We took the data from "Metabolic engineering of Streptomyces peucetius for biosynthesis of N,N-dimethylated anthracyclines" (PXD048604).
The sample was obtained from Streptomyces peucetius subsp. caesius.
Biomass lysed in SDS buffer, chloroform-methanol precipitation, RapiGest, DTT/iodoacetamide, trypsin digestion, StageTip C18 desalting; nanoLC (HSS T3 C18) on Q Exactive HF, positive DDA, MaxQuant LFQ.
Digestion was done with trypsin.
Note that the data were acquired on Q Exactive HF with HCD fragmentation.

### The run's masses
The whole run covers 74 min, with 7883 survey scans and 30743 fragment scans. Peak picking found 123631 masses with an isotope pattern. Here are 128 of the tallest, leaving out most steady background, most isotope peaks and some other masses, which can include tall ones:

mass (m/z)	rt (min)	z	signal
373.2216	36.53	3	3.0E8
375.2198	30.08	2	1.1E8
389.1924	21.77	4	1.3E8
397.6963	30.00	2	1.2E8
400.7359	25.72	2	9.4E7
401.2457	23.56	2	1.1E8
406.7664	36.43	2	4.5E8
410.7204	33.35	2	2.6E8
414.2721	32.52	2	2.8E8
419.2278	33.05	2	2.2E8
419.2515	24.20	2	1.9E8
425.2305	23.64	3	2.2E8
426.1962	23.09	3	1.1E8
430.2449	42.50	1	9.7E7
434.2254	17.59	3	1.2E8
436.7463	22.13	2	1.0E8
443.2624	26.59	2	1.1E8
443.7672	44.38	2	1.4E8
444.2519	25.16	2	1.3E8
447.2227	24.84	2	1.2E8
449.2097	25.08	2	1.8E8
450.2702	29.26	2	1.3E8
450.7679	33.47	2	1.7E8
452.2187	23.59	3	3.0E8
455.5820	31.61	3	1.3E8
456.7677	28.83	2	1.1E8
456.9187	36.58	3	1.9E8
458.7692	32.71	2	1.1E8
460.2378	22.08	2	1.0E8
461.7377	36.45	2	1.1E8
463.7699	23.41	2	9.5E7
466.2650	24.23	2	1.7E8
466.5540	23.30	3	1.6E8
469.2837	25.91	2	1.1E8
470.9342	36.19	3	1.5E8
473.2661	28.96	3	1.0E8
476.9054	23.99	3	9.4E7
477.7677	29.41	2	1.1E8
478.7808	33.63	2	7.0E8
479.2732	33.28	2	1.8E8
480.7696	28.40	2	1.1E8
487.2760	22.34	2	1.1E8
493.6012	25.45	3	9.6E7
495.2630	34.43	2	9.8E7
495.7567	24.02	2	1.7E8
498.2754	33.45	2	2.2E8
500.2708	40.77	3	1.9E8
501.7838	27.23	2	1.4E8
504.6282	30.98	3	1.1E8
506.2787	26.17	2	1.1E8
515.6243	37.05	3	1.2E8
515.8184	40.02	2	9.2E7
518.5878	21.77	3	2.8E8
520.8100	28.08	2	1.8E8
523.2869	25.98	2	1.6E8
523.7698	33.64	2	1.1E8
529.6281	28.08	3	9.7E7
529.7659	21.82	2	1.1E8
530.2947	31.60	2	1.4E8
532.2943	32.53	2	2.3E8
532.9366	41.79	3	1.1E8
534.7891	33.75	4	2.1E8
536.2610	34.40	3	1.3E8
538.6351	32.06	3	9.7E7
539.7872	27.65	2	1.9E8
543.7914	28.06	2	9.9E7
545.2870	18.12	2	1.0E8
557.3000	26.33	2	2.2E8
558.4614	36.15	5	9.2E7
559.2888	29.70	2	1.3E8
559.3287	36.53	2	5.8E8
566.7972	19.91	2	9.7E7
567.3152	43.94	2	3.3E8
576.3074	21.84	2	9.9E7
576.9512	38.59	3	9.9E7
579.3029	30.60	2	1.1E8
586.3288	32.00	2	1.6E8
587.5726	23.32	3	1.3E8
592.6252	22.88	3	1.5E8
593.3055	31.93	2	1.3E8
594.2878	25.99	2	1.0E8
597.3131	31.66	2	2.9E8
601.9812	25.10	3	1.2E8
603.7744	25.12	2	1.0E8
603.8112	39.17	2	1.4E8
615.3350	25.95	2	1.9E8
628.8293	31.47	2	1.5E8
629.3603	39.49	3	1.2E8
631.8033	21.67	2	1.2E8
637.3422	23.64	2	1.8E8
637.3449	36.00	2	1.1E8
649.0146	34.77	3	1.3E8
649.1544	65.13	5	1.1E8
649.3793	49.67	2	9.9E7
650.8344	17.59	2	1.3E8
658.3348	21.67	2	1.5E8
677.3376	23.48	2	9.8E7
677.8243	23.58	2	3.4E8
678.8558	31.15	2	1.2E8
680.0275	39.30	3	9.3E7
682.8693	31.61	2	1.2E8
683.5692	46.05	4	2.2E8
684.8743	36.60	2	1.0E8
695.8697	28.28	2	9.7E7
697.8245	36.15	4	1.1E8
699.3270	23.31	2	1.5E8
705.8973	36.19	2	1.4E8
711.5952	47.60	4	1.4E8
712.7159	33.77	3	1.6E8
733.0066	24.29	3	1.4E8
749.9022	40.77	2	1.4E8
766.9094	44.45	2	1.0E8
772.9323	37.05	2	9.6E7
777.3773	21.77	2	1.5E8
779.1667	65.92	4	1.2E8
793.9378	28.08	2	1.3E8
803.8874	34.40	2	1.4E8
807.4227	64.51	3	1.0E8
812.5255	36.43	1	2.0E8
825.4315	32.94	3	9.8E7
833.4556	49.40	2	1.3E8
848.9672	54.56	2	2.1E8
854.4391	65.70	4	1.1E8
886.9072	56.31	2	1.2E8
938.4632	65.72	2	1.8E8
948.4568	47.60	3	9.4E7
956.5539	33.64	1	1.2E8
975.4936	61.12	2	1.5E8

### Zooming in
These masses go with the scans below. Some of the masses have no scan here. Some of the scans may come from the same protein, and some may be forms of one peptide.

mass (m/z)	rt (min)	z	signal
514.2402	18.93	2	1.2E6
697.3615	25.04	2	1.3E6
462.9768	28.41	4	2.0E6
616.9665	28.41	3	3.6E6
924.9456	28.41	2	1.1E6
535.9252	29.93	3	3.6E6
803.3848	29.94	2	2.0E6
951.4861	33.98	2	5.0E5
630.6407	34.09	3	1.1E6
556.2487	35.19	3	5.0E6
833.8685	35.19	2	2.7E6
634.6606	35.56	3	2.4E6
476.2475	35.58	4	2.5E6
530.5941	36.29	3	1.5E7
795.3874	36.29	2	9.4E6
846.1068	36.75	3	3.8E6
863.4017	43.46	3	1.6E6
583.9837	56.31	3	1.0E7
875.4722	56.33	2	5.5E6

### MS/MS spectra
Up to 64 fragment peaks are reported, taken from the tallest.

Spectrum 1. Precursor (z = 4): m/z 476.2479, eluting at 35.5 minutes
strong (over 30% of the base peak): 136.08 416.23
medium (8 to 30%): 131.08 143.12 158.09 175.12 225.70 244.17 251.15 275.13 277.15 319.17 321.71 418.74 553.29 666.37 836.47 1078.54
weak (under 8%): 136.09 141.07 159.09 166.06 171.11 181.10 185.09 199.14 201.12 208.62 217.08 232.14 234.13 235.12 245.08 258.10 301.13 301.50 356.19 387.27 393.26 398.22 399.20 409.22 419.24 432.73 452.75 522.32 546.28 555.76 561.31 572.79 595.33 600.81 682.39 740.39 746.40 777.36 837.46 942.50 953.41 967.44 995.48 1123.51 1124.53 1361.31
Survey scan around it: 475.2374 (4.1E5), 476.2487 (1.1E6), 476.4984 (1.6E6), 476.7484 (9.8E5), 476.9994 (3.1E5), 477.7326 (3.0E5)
Sequence: (+57.02)-TLHHYDEIGLLHPSGR
Probability: 0.70
What each peak is: 131.08 is a1, 136.08 is imm(Y), 143.12 is internal IG-CO, 158.09 is y1-NH3, 171.11 is internal IG, 175.12 is y1, 185.09 is internal PS, 208.62 is y4²⁺, 217.08 is internal DE-CO, 232.14 is y2, 235.12 is internal HP, 244.17 is a2, 245.08 is internal DE, 251.15 is internal LH, 275.13 is internal HH, 277.15 is y5²⁺, 301.13 is internal HY, 319.17 is y3, 398.22 is y4-H2O, 399.20 is y4-NH3, 409.22 is b3, 416.23 is y4, 418.74 is y8²⁺, 546.28 is b4, 553.29 is y5, 666.37 is y6, 836.47 is y8, 953.41 is b7, 1123.51 is b9

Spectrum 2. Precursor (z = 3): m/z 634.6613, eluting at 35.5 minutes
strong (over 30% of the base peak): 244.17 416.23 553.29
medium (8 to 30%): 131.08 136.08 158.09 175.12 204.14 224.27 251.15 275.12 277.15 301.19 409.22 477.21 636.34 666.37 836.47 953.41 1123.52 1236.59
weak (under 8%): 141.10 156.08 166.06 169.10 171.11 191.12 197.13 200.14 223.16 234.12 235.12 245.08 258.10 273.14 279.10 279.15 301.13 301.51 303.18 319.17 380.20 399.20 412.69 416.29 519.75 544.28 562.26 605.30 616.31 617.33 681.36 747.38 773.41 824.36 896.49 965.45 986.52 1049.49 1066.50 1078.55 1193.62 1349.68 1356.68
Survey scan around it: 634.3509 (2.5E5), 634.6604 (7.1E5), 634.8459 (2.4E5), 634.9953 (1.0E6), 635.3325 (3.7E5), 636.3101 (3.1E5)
Sequence: TLH(+57.02)HYDEIGLLHPSGR
Probability: 0.55
Could also be: (+57.02)-TLHHYDEIGLLHPSGR (confidence 0.15)
What each peak is (top candidate): 136.08 is imm(Y), 158.09 is y1-NH3, 171.11 is internal IG, 175.12 is y1, 197.13 is b2-H2O, 223.16 is internal LH-CO, 235.12 is internal HP, 245.08 is internal DE, 251.15 is internal LH, 273.14 is internal HY-CO, 277.15 is y5²⁺, 279.10 is internal YD, 301.13 is internal HY, 319.17 is y3, 399.20 is y4-NH3, 409.22 is b3, 412.69 is b6²⁺, 416.23 is y4, 477.21 is b7²⁺, 553.29 is y5, 562.26 is b9²⁺, 666.37 is y6, 747.38 is y13²⁺, 824.36 is b6, 836.47 is y8, 953.41 is b7, 1066.50 is b8, 1123.52 is b9, 1193.62 is y11, 1236.59 is b10, 1349.68 is b11, 1356.68 is y12

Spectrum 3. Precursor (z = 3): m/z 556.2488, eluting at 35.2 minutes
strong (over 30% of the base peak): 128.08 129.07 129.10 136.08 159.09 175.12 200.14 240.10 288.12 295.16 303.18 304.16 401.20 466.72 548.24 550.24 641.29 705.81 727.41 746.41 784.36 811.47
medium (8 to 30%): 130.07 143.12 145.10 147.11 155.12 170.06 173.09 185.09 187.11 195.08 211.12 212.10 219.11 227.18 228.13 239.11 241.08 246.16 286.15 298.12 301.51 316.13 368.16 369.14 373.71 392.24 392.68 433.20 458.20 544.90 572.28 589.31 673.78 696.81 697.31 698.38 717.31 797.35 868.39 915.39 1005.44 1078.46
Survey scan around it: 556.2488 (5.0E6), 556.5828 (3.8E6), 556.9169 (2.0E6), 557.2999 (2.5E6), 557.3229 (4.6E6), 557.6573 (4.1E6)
Sequence: QQEWYMPDREER
Probability: 0.99
What each peak is: 136.08 is imm(Y), 159.09 is imm(W), 175.12 is y1, 239.11 is b2-H2O, 240.10 is b2-NH3, 286.15 is y2-H2O, 295.16 is y4²⁺, 304.16 is y2, 368.16 is b3-H2O, 369.14 is b3-NH3, 392.68 is y6-NH3²⁺, 401.20 is y6²⁺, 433.20 is y3, 458.20 is y7-NH3²⁺, 466.72 is y7²⁺, 548.24 is y8²⁺, 550.24 is precursor-H2O³⁺, 572.28 is y4-NH3, 641.29 is y9²⁺, 673.78 is b10-NH3²⁺, 696.81 is y10-H2O²⁺, 697.31 is y10-H2O²⁺ isotope, 705.81 is y10²⁺, 717.31 is b5-H2O, 784.36 is y6-NH3, 915.39 is y7-NH3, 1078.46 is y8-NH3

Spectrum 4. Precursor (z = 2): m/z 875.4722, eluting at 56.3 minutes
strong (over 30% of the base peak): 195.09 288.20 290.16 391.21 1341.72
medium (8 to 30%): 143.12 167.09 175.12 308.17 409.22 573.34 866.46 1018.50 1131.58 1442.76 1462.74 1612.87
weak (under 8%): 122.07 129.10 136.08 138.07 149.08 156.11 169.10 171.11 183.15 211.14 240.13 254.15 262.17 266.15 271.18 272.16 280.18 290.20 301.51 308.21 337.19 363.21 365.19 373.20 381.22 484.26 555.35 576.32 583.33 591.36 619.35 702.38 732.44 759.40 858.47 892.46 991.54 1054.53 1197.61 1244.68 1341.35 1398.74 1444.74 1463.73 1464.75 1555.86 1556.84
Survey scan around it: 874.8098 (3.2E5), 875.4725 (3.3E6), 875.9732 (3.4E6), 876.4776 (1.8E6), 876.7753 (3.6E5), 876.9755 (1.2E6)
Sequence: HGLTPILC(+57.02)VGEGLDIR
Probability: 0.99
What each peak is: 143.12 is internal GL-CO, 167.09 is a2, 171.11 is internal GL, 175.12 is y1, 183.15 is internal PI-CO, 195.09 is b2, 211.14 is internal PI, 271.18 is y2-NH3, 280.18 is a3, 288.20 is y2, 290.16 is b3-H2O, 308.17 is b3, 381.22 is a4, 391.21 is b4-H2O, 409.22 is b4, 484.26 is internal PILC(+57.02), 573.34 is y5, 583.33 is internal PILC(+57.02)V, 591.36 is a6, 619.35 is b6, 702.38 is y6, 732.44 is b7, 759.40 is y7, 858.47 is y8, 866.46 is precursor-H2O²⁺, 991.54 is b9, 1018.50 is y9, 1131.58 is y10, 1244.68 is y11, 1341.72 is y12, 1442.76 is y13, 1444.74 is b14-H2O, 1462.74 is b14, 1555.86 is y14, 1612.87 is y15

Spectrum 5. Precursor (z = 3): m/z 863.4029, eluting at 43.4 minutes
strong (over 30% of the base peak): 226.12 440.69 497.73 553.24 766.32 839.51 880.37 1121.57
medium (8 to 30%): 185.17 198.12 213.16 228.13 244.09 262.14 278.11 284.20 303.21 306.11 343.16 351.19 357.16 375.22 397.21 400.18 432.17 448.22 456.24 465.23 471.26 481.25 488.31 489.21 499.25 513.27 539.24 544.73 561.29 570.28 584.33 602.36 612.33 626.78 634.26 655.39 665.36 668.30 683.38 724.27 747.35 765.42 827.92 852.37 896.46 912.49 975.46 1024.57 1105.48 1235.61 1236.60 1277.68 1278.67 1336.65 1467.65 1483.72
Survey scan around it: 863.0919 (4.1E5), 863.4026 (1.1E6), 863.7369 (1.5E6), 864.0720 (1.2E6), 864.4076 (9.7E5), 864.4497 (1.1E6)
Sequence: RGHNEGDNPQFTNPQMYNLIDK
Probability: 0.99
What each peak is: 198.12 is internal PQ-CO, 226.12 is internal PQ, 228.13 is internal NL, 244.09 is internal NE, 262.14 is y2, 278.11 is internal YN, 351.19 is b3, 357.16 is internal PQM, 375.22 is y3, 432.17 is b8-NH3²⁺, 440.69 is b8²⁺, 465.23 is b4, 488.31 is y4, 489.21 is b9²⁺, 544.73 is b10-NH3²⁺, 553.24 is b10²⁺, 561.29 is y9²⁺, 584.33 is y5-H2O, 602.36 is y5, 626.78 is b11²⁺, 634.26 is b6-NH3, 668.30 is b12-H2O²⁺, 747.35 is internal PQMYNL, 765.42 is y6, 766.32 is b7, 880.37 is b8, 896.46 is y7, 1105.48 is b10, 1121.57 is y9, 1235.61 is y10, 1336.65 is y11, 1467.65 is b13, 1483.72 is y12

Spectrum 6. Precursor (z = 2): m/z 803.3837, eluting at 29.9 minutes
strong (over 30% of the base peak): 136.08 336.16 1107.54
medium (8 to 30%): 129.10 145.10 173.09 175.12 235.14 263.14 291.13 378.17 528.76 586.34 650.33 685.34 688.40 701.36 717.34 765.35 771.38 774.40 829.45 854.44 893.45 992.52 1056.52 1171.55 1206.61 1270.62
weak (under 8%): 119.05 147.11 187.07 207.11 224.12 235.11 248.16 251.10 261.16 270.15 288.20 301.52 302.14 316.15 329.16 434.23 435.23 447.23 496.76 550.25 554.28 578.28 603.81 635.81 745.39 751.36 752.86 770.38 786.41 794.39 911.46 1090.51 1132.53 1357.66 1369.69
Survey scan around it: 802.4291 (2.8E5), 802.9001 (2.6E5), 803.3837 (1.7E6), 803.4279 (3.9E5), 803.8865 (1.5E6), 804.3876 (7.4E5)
Sequence: TAYVDYKDTNM(+15.99)LR
Probability: 0.99
What each peak is: 136.08 is imm(Y), 145.10 is a2, 173.09 is b2, 175.12 is y1, 207.11 is internal AY-CO, 235.11 is internal AY, 235.14 is internal YV-CO, 263.14 is internal YV, 288.20 is y2, 336.16 is b3, 378.17 is internal YVD, 435.23 is b4, 447.23 is y7²⁺, 496.76 is y8-CH4SO²⁺, 528.76 is y8²⁺, 550.25 is b5, 603.81 is y10-CH4SO²⁺, 635.81 is y10²⁺, 650.33 is y5, 685.34 is y11-CH4SO²⁺, 701.36 is y6-CH4SO, 717.34 is y11²⁺, 752.86 is y12²⁺, 765.35 is y6, 771.38 is precursor-CH4SO²⁺, 794.39 is precursor-H2O²⁺, 829.45 is y7-CH4SO, 893.45 is y7, 992.52 is y8-CH4SO, 1056.52 is y8, 1107.54 is y9-CH4SO, 1171.55 is b10, 1206.61 is y10-CH4SO, 1270.62 is y10

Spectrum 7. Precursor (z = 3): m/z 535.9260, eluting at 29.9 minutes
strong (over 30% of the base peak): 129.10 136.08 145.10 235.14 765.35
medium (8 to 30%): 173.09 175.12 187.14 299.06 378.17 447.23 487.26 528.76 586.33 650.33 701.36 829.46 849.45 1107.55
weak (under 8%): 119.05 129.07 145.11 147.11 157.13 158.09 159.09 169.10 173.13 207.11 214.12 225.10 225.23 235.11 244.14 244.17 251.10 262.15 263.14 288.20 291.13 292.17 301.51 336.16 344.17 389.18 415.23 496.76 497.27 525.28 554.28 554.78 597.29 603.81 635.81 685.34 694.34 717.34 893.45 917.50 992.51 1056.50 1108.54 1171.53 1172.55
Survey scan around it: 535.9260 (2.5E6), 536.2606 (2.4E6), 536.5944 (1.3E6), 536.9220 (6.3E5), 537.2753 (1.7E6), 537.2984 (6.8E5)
Same neutral mass as scan 6, at another charge and at about the same time. Shared peaks include that scan's y2, y5, y6, y7, y7²⁺, y8²⁺, y10²⁺ and y11²⁺.
Sequence: TAYVDYKDTNM(+15.99)LR
Probability: 0.99
What each peak is: 136.08 is imm(Y), 145.10 is a2, 158.09 is y1-NH3, 173.09 is b2, 175.12 is y1, 207.11 is internal AY-CO, 235.11 is internal AY, 235.14 is internal YV-CO, 263.14 is internal YV, 288.20 is y2, 292.17 is internal YK, 336.16 is b3, 378.17 is internal YVD, 415.23 is y7-CH4SO²⁺, 447.23 is y7²⁺, 496.76 is y8-CH4SO²⁺, 528.76 is y8²⁺, 586.33 is y5-CH4SO, 603.81 is y10-CH4SO²⁺, 635.81 is y10²⁺, 650.33 is y5, 685.34 is y11-CH4SO²⁺, 701.36 is y6-CH4SO, 717.34 is y11²⁺, 765.35 is y6, 829.46 is y7-CH4SO, 893.45 is y7, 992.51 is y8-CH4SO, 1171.53 is b10

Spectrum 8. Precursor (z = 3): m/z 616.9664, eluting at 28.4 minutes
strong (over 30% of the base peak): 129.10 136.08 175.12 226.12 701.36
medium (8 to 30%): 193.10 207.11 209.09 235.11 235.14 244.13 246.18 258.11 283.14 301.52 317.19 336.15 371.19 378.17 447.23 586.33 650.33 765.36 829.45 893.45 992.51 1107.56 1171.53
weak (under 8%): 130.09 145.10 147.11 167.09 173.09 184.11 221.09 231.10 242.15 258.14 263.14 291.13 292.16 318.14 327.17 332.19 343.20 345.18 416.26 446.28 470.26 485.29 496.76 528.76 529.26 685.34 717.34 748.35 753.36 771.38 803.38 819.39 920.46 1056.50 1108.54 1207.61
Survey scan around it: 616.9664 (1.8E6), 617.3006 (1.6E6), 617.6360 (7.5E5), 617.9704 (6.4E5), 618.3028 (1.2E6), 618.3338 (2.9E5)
Relative to scan 7, this peptide measures about 243.12 Da heavier. The peaks in common include scan 7's y1, y5, y6, y7, y7²⁺, y8²⁺ and y11²⁺.
Sequence: DKTAYVDYKDTNM(+15.99)LR
Probability: 0.99
What each peak is: 136.08 is imm(Y), 173.09 is b3²⁺, 175.12 is y1, 226.12 is b2-H2O, 244.13 is b2, 318.14 is internal TAY-H2O, 327.17 is b3-H2O, 336.15 is internal TAY, 345.18 is b3, 378.17 is internal YVD, 447.23 is y7²⁺, 496.76 is y8-CH4SO²⁺, 528.76 is y8²⁺, 586.33 is y5-CH4SO, 650.33 is y5, 701.36 is y6-CH4SO, 717.34 is y11²⁺, 765.36 is y6, 771.38 is y13-CH4SO²⁺, 803.38 is y13²⁺, 829.45 is y7-CH4SO, 893.45 is y7, 992.51 is y8-CH4SO, 1056.50 is y8, 1171.53 is y9

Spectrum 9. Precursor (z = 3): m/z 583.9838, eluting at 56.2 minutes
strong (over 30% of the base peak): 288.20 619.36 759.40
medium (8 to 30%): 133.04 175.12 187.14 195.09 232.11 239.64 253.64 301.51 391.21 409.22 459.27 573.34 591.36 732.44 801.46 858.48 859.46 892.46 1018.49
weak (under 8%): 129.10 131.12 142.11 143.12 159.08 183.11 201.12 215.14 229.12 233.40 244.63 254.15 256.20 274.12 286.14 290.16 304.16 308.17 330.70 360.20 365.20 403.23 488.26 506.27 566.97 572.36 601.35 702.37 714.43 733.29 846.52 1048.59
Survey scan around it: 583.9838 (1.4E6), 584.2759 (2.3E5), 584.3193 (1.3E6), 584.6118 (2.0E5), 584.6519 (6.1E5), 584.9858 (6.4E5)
The same neutral mass as scan 4, at another charge and at about the same time. The peaks in common include scan 4's b7, y1, y2, y5, y6, y7, y8 and y9.
Sequence: HGLTPILC(+57.02)VGEGLDIR
Probability: 0.99
What each peak is: 133.04 is imm(C(cam)), 175.12 is y1, 187.14 is internal LT-CO, 195.09 is b2, 201.12 is internal LD-CO, 215.14 is internal LT, 229.12 is internal LD, 244.63 is b5-H2O²⁺, 253.64 is b5²⁺, 274.12 is internal LC(+57.02), 286.14 is internal VGE, 288.20 is y2, 290.16 is b3-H2O, 308.17 is b3, 391.21 is b4-H2O, 403.23 is y3, 409.22 is b4, 488.26 is b5-H2O, 506.27 is b5, 573.34 is y5, 591.36 is a6, 601.35 is b6-H2O, 619.36 is b6, 702.37 is y6, 714.43 is b7-H2O, 732.44 is b7, 759.40 is y7, 858.48 is y8, 892.46 is b8, 1018.49 is y9

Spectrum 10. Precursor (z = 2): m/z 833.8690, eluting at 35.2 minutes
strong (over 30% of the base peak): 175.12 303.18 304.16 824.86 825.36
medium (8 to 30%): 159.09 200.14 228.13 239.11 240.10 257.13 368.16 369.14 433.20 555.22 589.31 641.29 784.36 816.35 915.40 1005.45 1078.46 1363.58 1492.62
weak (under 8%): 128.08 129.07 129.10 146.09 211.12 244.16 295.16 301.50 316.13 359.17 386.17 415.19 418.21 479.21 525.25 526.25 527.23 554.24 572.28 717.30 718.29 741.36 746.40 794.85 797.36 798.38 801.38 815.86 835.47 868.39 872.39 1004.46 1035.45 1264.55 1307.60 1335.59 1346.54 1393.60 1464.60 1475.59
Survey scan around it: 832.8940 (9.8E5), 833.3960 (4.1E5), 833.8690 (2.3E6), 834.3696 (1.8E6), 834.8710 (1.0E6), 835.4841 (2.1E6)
The same neutral mass as scan 3, at another charge and at about the same time. Shared peaks include scan 3's y1, y2, y3 and y9²⁺.
Sequence: QQEWYMPDREER
Probability: 0.99
What each peak is: 159.09 is imm(W), 175.12 is y1, 239.11 is b2-H2O, 240.10 is b2-NH3, 257.13 is b2, 304.16 is y2, 316.13 is internal EW, 368.16 is b3-H2O, 369.14 is b3-NH3, 386.17 is b3, 415.19 is y3-H2O, 433.20 is y3, 554.24 is b4-H2O, 555.22 is b4-NH3, 572.28 is y4-NH3, 589.31 is y4, 641.29 is y9²⁺, 717.30 is b5-H2O, 718.29 is b5-NH3, 784.36 is y6-NH3, 801.38 is y6, 824.86 is precursor-H2O²⁺, 825.36 is precursor-NH3²⁺, 915.40 is y7-NH3, 1078.46 is y8-NH3, 1264.55 is y9-NH3, 1335.59 is a10, 1346.54 is b10-NH3, 1363.58 is b10, 1393.60 is y10-NH3, 1475.59 is b11-NH3, 1492.62 is b11

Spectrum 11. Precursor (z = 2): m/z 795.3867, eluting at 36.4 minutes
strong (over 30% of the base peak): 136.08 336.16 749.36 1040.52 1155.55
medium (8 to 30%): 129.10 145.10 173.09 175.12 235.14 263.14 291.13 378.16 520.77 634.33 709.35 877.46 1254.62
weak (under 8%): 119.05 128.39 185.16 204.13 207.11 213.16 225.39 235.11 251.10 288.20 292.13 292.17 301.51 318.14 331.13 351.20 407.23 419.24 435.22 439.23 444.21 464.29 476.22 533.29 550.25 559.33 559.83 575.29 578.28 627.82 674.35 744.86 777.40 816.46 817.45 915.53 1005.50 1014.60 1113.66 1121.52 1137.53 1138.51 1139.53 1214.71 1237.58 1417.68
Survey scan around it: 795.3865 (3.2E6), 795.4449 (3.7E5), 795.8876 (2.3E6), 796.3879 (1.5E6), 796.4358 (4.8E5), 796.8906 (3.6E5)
Relative to scan 6, this peptide measures about 15.99 Da lighter. The peaks in common include that scan's b2, b3, b4, b5, y1 and y2. Shifted by that mass, divided by the ion's charge: that scan's y5 to 634.33, y6 to 749.36, y7 to 877.46, y7²⁺ to 439.23, y8 to 1040.52.
Sequence: TAYVDYKDTNMLR
Probability: 0.99
What each peak is: 136.08 is imm(Y), 145.10 is a2, 173.09 is b2, 175.12 is y1, 207.11 is internal AY-CO, 235.11 is internal AY, 235.14 is internal YV-CO, 263.14 is internal YV, 288.20 is y2, 292.17 is internal YK, 318.14 is b3-H2O, 331.13 is internal DTN, 336.16 is b3, 378.16 is internal YVD, 419.24 is y3, 435.22 is b4, 439.23 is y7²⁺, 520.77 is y8²⁺, 533.29 is y4, 550.25 is b5, 578.28 is y9²⁺, 634.33 is y5, 709.35 is y11²⁺, 744.86 is y12²⁺, 749.36 is y6, 877.46 is y7, 1040.52 is y8, 1137.53 is y9-H2O, 1138.51 is y9-NH3, 1155.55 is y9, 1237.58 is y10-NH3, 1254.62 is y10, 1417.68 is y11

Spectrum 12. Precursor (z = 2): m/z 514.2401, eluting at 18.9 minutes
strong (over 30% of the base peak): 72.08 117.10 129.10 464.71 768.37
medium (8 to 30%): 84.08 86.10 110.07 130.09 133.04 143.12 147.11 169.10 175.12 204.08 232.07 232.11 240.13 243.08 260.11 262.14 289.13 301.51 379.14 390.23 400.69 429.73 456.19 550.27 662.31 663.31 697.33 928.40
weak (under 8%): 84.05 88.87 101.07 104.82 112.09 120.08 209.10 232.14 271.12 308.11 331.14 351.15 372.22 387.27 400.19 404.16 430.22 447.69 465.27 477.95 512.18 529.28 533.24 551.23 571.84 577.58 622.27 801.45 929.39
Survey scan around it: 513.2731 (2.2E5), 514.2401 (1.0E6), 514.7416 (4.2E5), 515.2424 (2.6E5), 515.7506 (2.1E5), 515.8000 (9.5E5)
Sequence: VC(+57.02)AFC(+57.02)KDK
Probability: 0.99
What each peak is: 72.08 is imm(V), 84.08 is imm(K-NH3), 120.08 is imm(F), 129.10 is y1-H2O, 130.09 is y1-NH3, 133.04 is imm(C(cam)), 147.11 is y1, 204.08 is internal C(+57.02)A-CO, 232.07 is internal C(+57.02)A, 232.11 is a2, 260.11 is b2, 262.14 is y2, 289.13 is internal C(+57.02)K, 308.11 is internal FC(+57.02), 331.14 is b3, 372.22 is y3-H2O, 379.14 is internal C(+57.02)AF, 390.23 is y3, 404.16 is internal C(+57.02)KD, 456.19 is y7-NH3²⁺, 464.71 is y7²⁺, 533.24 is y4-NH3, 550.27 is y4, 551.23 is internal FC(+57.02)KD, 697.33 is y5, 768.37 is y6, 928.40 is y7

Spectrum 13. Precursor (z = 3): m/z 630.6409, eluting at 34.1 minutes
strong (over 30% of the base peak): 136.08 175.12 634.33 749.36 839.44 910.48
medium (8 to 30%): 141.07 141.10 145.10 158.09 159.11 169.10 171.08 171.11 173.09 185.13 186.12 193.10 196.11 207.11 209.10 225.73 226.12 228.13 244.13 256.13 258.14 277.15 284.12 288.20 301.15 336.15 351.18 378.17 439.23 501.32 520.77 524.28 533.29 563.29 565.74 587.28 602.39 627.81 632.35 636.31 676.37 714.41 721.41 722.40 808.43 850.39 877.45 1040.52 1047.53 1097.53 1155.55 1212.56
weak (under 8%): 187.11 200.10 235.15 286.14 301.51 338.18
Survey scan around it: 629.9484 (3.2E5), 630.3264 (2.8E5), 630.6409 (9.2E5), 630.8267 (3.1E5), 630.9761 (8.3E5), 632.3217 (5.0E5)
Sequence: (+57.02)-DKTAYVDYKDTNMLR
Probability: 0.45
Could also be: DK(+57.02)TAYVDYKDTNMLR (confidence 0.25)
What each peak is (top candidate): 136.08 is imm(Y), 145.10 is internal TA-CO, 158.09 is y1-NH3, 173.09 is internal TA, 175.12 is y1, 244.13 is internal KD, 284.12 is b2-NH3, 288.20 is y2, 301.15 is b2, 336.15 is internal TAY, 378.17 is internal YVD, 439.23 is y7²⁺, 520.77 is y8²⁺, 533.29 is y4, 627.81 is y10²⁺, 634.33 is y5, 636.31 is b5, 749.36 is y6, 850.39 is b7, 877.45 is y7, 1040.52 is y8, 1155.55 is y9

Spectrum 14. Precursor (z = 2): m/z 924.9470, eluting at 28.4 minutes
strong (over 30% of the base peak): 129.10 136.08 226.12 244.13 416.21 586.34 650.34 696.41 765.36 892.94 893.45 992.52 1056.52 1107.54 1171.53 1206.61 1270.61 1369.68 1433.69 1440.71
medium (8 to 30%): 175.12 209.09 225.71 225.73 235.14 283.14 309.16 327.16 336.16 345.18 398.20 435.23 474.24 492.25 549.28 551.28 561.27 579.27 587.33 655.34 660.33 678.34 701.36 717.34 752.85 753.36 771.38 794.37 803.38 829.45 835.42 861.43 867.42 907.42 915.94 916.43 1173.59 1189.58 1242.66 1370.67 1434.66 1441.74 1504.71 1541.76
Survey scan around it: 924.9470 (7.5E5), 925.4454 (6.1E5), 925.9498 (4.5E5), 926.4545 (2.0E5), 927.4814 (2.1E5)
The same neutral mass as scan 8, at another charge and at about the same time. Recurring here: scan 8's y1, y5, y6, y7, y8, y9, y11²⁺ and y13²⁺.
Sequence: DKTAYVDYKDTNM(+15.99)LR
Probability: 0.99
What each peak is: 136.08 is imm(Y), 175.12 is y1, 226.12 is b2-H2O, 244.13 is b2, 327.16 is b3-H2O, 336.16 is internal TAY, 345.18 is b3, 398.20 is b4-H2O, 416.21 is b4, 549.28 is y4, 561.27 is b5-H2O, 579.27 is b5, 650.34 is y5, 660.33 is b6-H2O, 678.34 is b6, 701.36 is y6-CH4SO, 717.34 is y11²⁺, 752.85 is y12²⁺, 753.36 is y12²⁺ isotope, 765.36 is y6, 771.38 is y13-CH4SO²⁺, 794.37 is y13-H2O²⁺, 803.38 is y13²⁺, 829.45 is y7-CH4SO, 835.42 is y14-CH4SO²⁺, 867.42 is y14²⁺, 892.94 is precursor-CH4SO²⁺, 893.45 is y7, 915.94 is precursor-H2O²⁺, 916.43 is precursor-NH3²⁺, 992.52 is y8-CH4SO, 1056.52 is y8, 1107.54 is y9-CH4SO, 1171.53 is y9, 1206.61 is y10-CH4SO, 1270.61 is y10, 1433.69 is y11, 1440.71 is y12-CH4SO, 1504.71 is y12, 1541.76 is y13-CH4SO

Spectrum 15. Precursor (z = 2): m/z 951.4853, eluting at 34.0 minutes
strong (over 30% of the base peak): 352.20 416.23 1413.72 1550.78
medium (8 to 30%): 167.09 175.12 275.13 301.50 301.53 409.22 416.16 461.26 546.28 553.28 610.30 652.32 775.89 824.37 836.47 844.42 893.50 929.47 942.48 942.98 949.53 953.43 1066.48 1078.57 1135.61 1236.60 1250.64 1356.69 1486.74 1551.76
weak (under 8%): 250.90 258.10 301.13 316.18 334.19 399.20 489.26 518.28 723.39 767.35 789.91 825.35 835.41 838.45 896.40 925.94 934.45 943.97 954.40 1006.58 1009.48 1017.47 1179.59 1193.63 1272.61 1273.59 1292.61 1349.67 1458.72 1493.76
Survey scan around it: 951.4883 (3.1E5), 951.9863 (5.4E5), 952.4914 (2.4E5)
Sequence: TLHHYDEIGLLH(+57.02)PSGR
Probability: 0.65
What each peak is: 175.12 is y1, 275.13 is internal HH, 301.13 is internal HY, 334.19 is b3-H2O, 352.20 is b3, 399.20 is y4-NH3, 416.23 is y4, 461.26 is a4, 489.26 is b4, 610.30 is y5, 652.32 is b5, 723.39 is y6, 767.35 is b6, 775.89 is y13²⁺, 835.41 is y14-H2O²⁺, 836.47 is y7, 844.42 is y14²⁺, 893.50 is y8, 896.40 is b7, 942.48 is precursor-H2O²⁺, 942.98 is precursor-NH3²⁺, 1006.58 is y9, 1009.48 is b8, 1066.48 is b9, 1135.61 is y10, 1179.59 is b10, 1250.64 is y11, 1413.72 is y12, 1486.74 is b12, 1550.78 is y13

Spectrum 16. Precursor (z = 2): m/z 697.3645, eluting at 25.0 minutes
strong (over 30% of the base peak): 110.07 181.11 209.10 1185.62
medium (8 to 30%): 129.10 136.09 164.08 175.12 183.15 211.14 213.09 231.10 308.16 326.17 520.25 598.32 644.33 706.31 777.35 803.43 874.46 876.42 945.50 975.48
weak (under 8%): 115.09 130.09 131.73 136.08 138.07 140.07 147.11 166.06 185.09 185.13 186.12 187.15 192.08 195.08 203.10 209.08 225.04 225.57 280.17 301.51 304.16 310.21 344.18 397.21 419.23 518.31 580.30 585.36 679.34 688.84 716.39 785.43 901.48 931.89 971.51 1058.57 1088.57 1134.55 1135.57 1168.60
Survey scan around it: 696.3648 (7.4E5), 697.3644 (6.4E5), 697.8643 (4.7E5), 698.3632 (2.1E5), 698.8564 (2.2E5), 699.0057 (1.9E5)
Sequence: HAPLVVAADGNSSR
Probability: 0.99
What each peak is: 110.07 is imm(H), 175.12 is y1, 181.11 is a2, 183.15 is internal PL-CO, 209.10 is b2, 211.14 is internal PL, 310.21 is internal PLV, 518.31 is b5, 520.25 is y5, 688.84 is precursor-NH3²⁺, 706.31 is y7, 777.35 is y8, 876.42 is y9, 975.48 is y10, 1088.57 is y11, 1168.60 is y12-NH3, 1185.62 is y12

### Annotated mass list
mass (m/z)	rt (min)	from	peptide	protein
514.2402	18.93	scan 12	VC(+57.02)AFC(+57.02)KDK	rpsR
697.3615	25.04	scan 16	HAPLVVAADGNSSR	-
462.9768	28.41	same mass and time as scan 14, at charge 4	DKTAYVDYKDTNM(+15.99)LR	rpsR
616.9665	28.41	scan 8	DKTAYVDYKDTNM(+15.99)LR	rpsR
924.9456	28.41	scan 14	DKTAYVDYKDTNM(+15.99)LR	rpsR
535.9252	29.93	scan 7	TAYVDYKDTNM(+15.99)LR	rpsR
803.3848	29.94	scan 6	TAYVDYKDTNM(+15.99)LR	rpsR
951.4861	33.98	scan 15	TLHHYDEIGLLH(+57.02)PSGR (uncertain)	-
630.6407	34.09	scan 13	(+57.02)-DKTAYVDYKDTNMLR (only a guess)	rpsR, if the peptide is right
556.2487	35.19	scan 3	QQEWYMPDREER	-
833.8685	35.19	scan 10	QQEWYMPDREER	-
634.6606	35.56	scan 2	TLH(+57.02)HYDEIGLLHPSGR (uncertain)	-
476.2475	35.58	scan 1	(+57.02)-TLHHYDEIGLLHPSGR (uncertain)	-
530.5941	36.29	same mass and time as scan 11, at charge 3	TAYVDYKDTNMLR	rpsR
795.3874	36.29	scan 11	TAYVDYKDTNMLR	rpsR
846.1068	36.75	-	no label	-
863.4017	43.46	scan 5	RGHNEGDNPQFTNPQMYNLIDK	-
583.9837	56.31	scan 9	HGLTPILC(+57.02)VGEGLDIR	-
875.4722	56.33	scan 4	HGLTPILC(+57.02)VGEGLDIR	-

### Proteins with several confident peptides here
- Scans 6, 7, 8, 11, 12 and 14: 3 peptides of Small ribosomal subunit protein bS18 (rpsR, A0ABY6I8E0). These scans cover residues 13-33 of its 78 residues. Scan 13 may belong here too.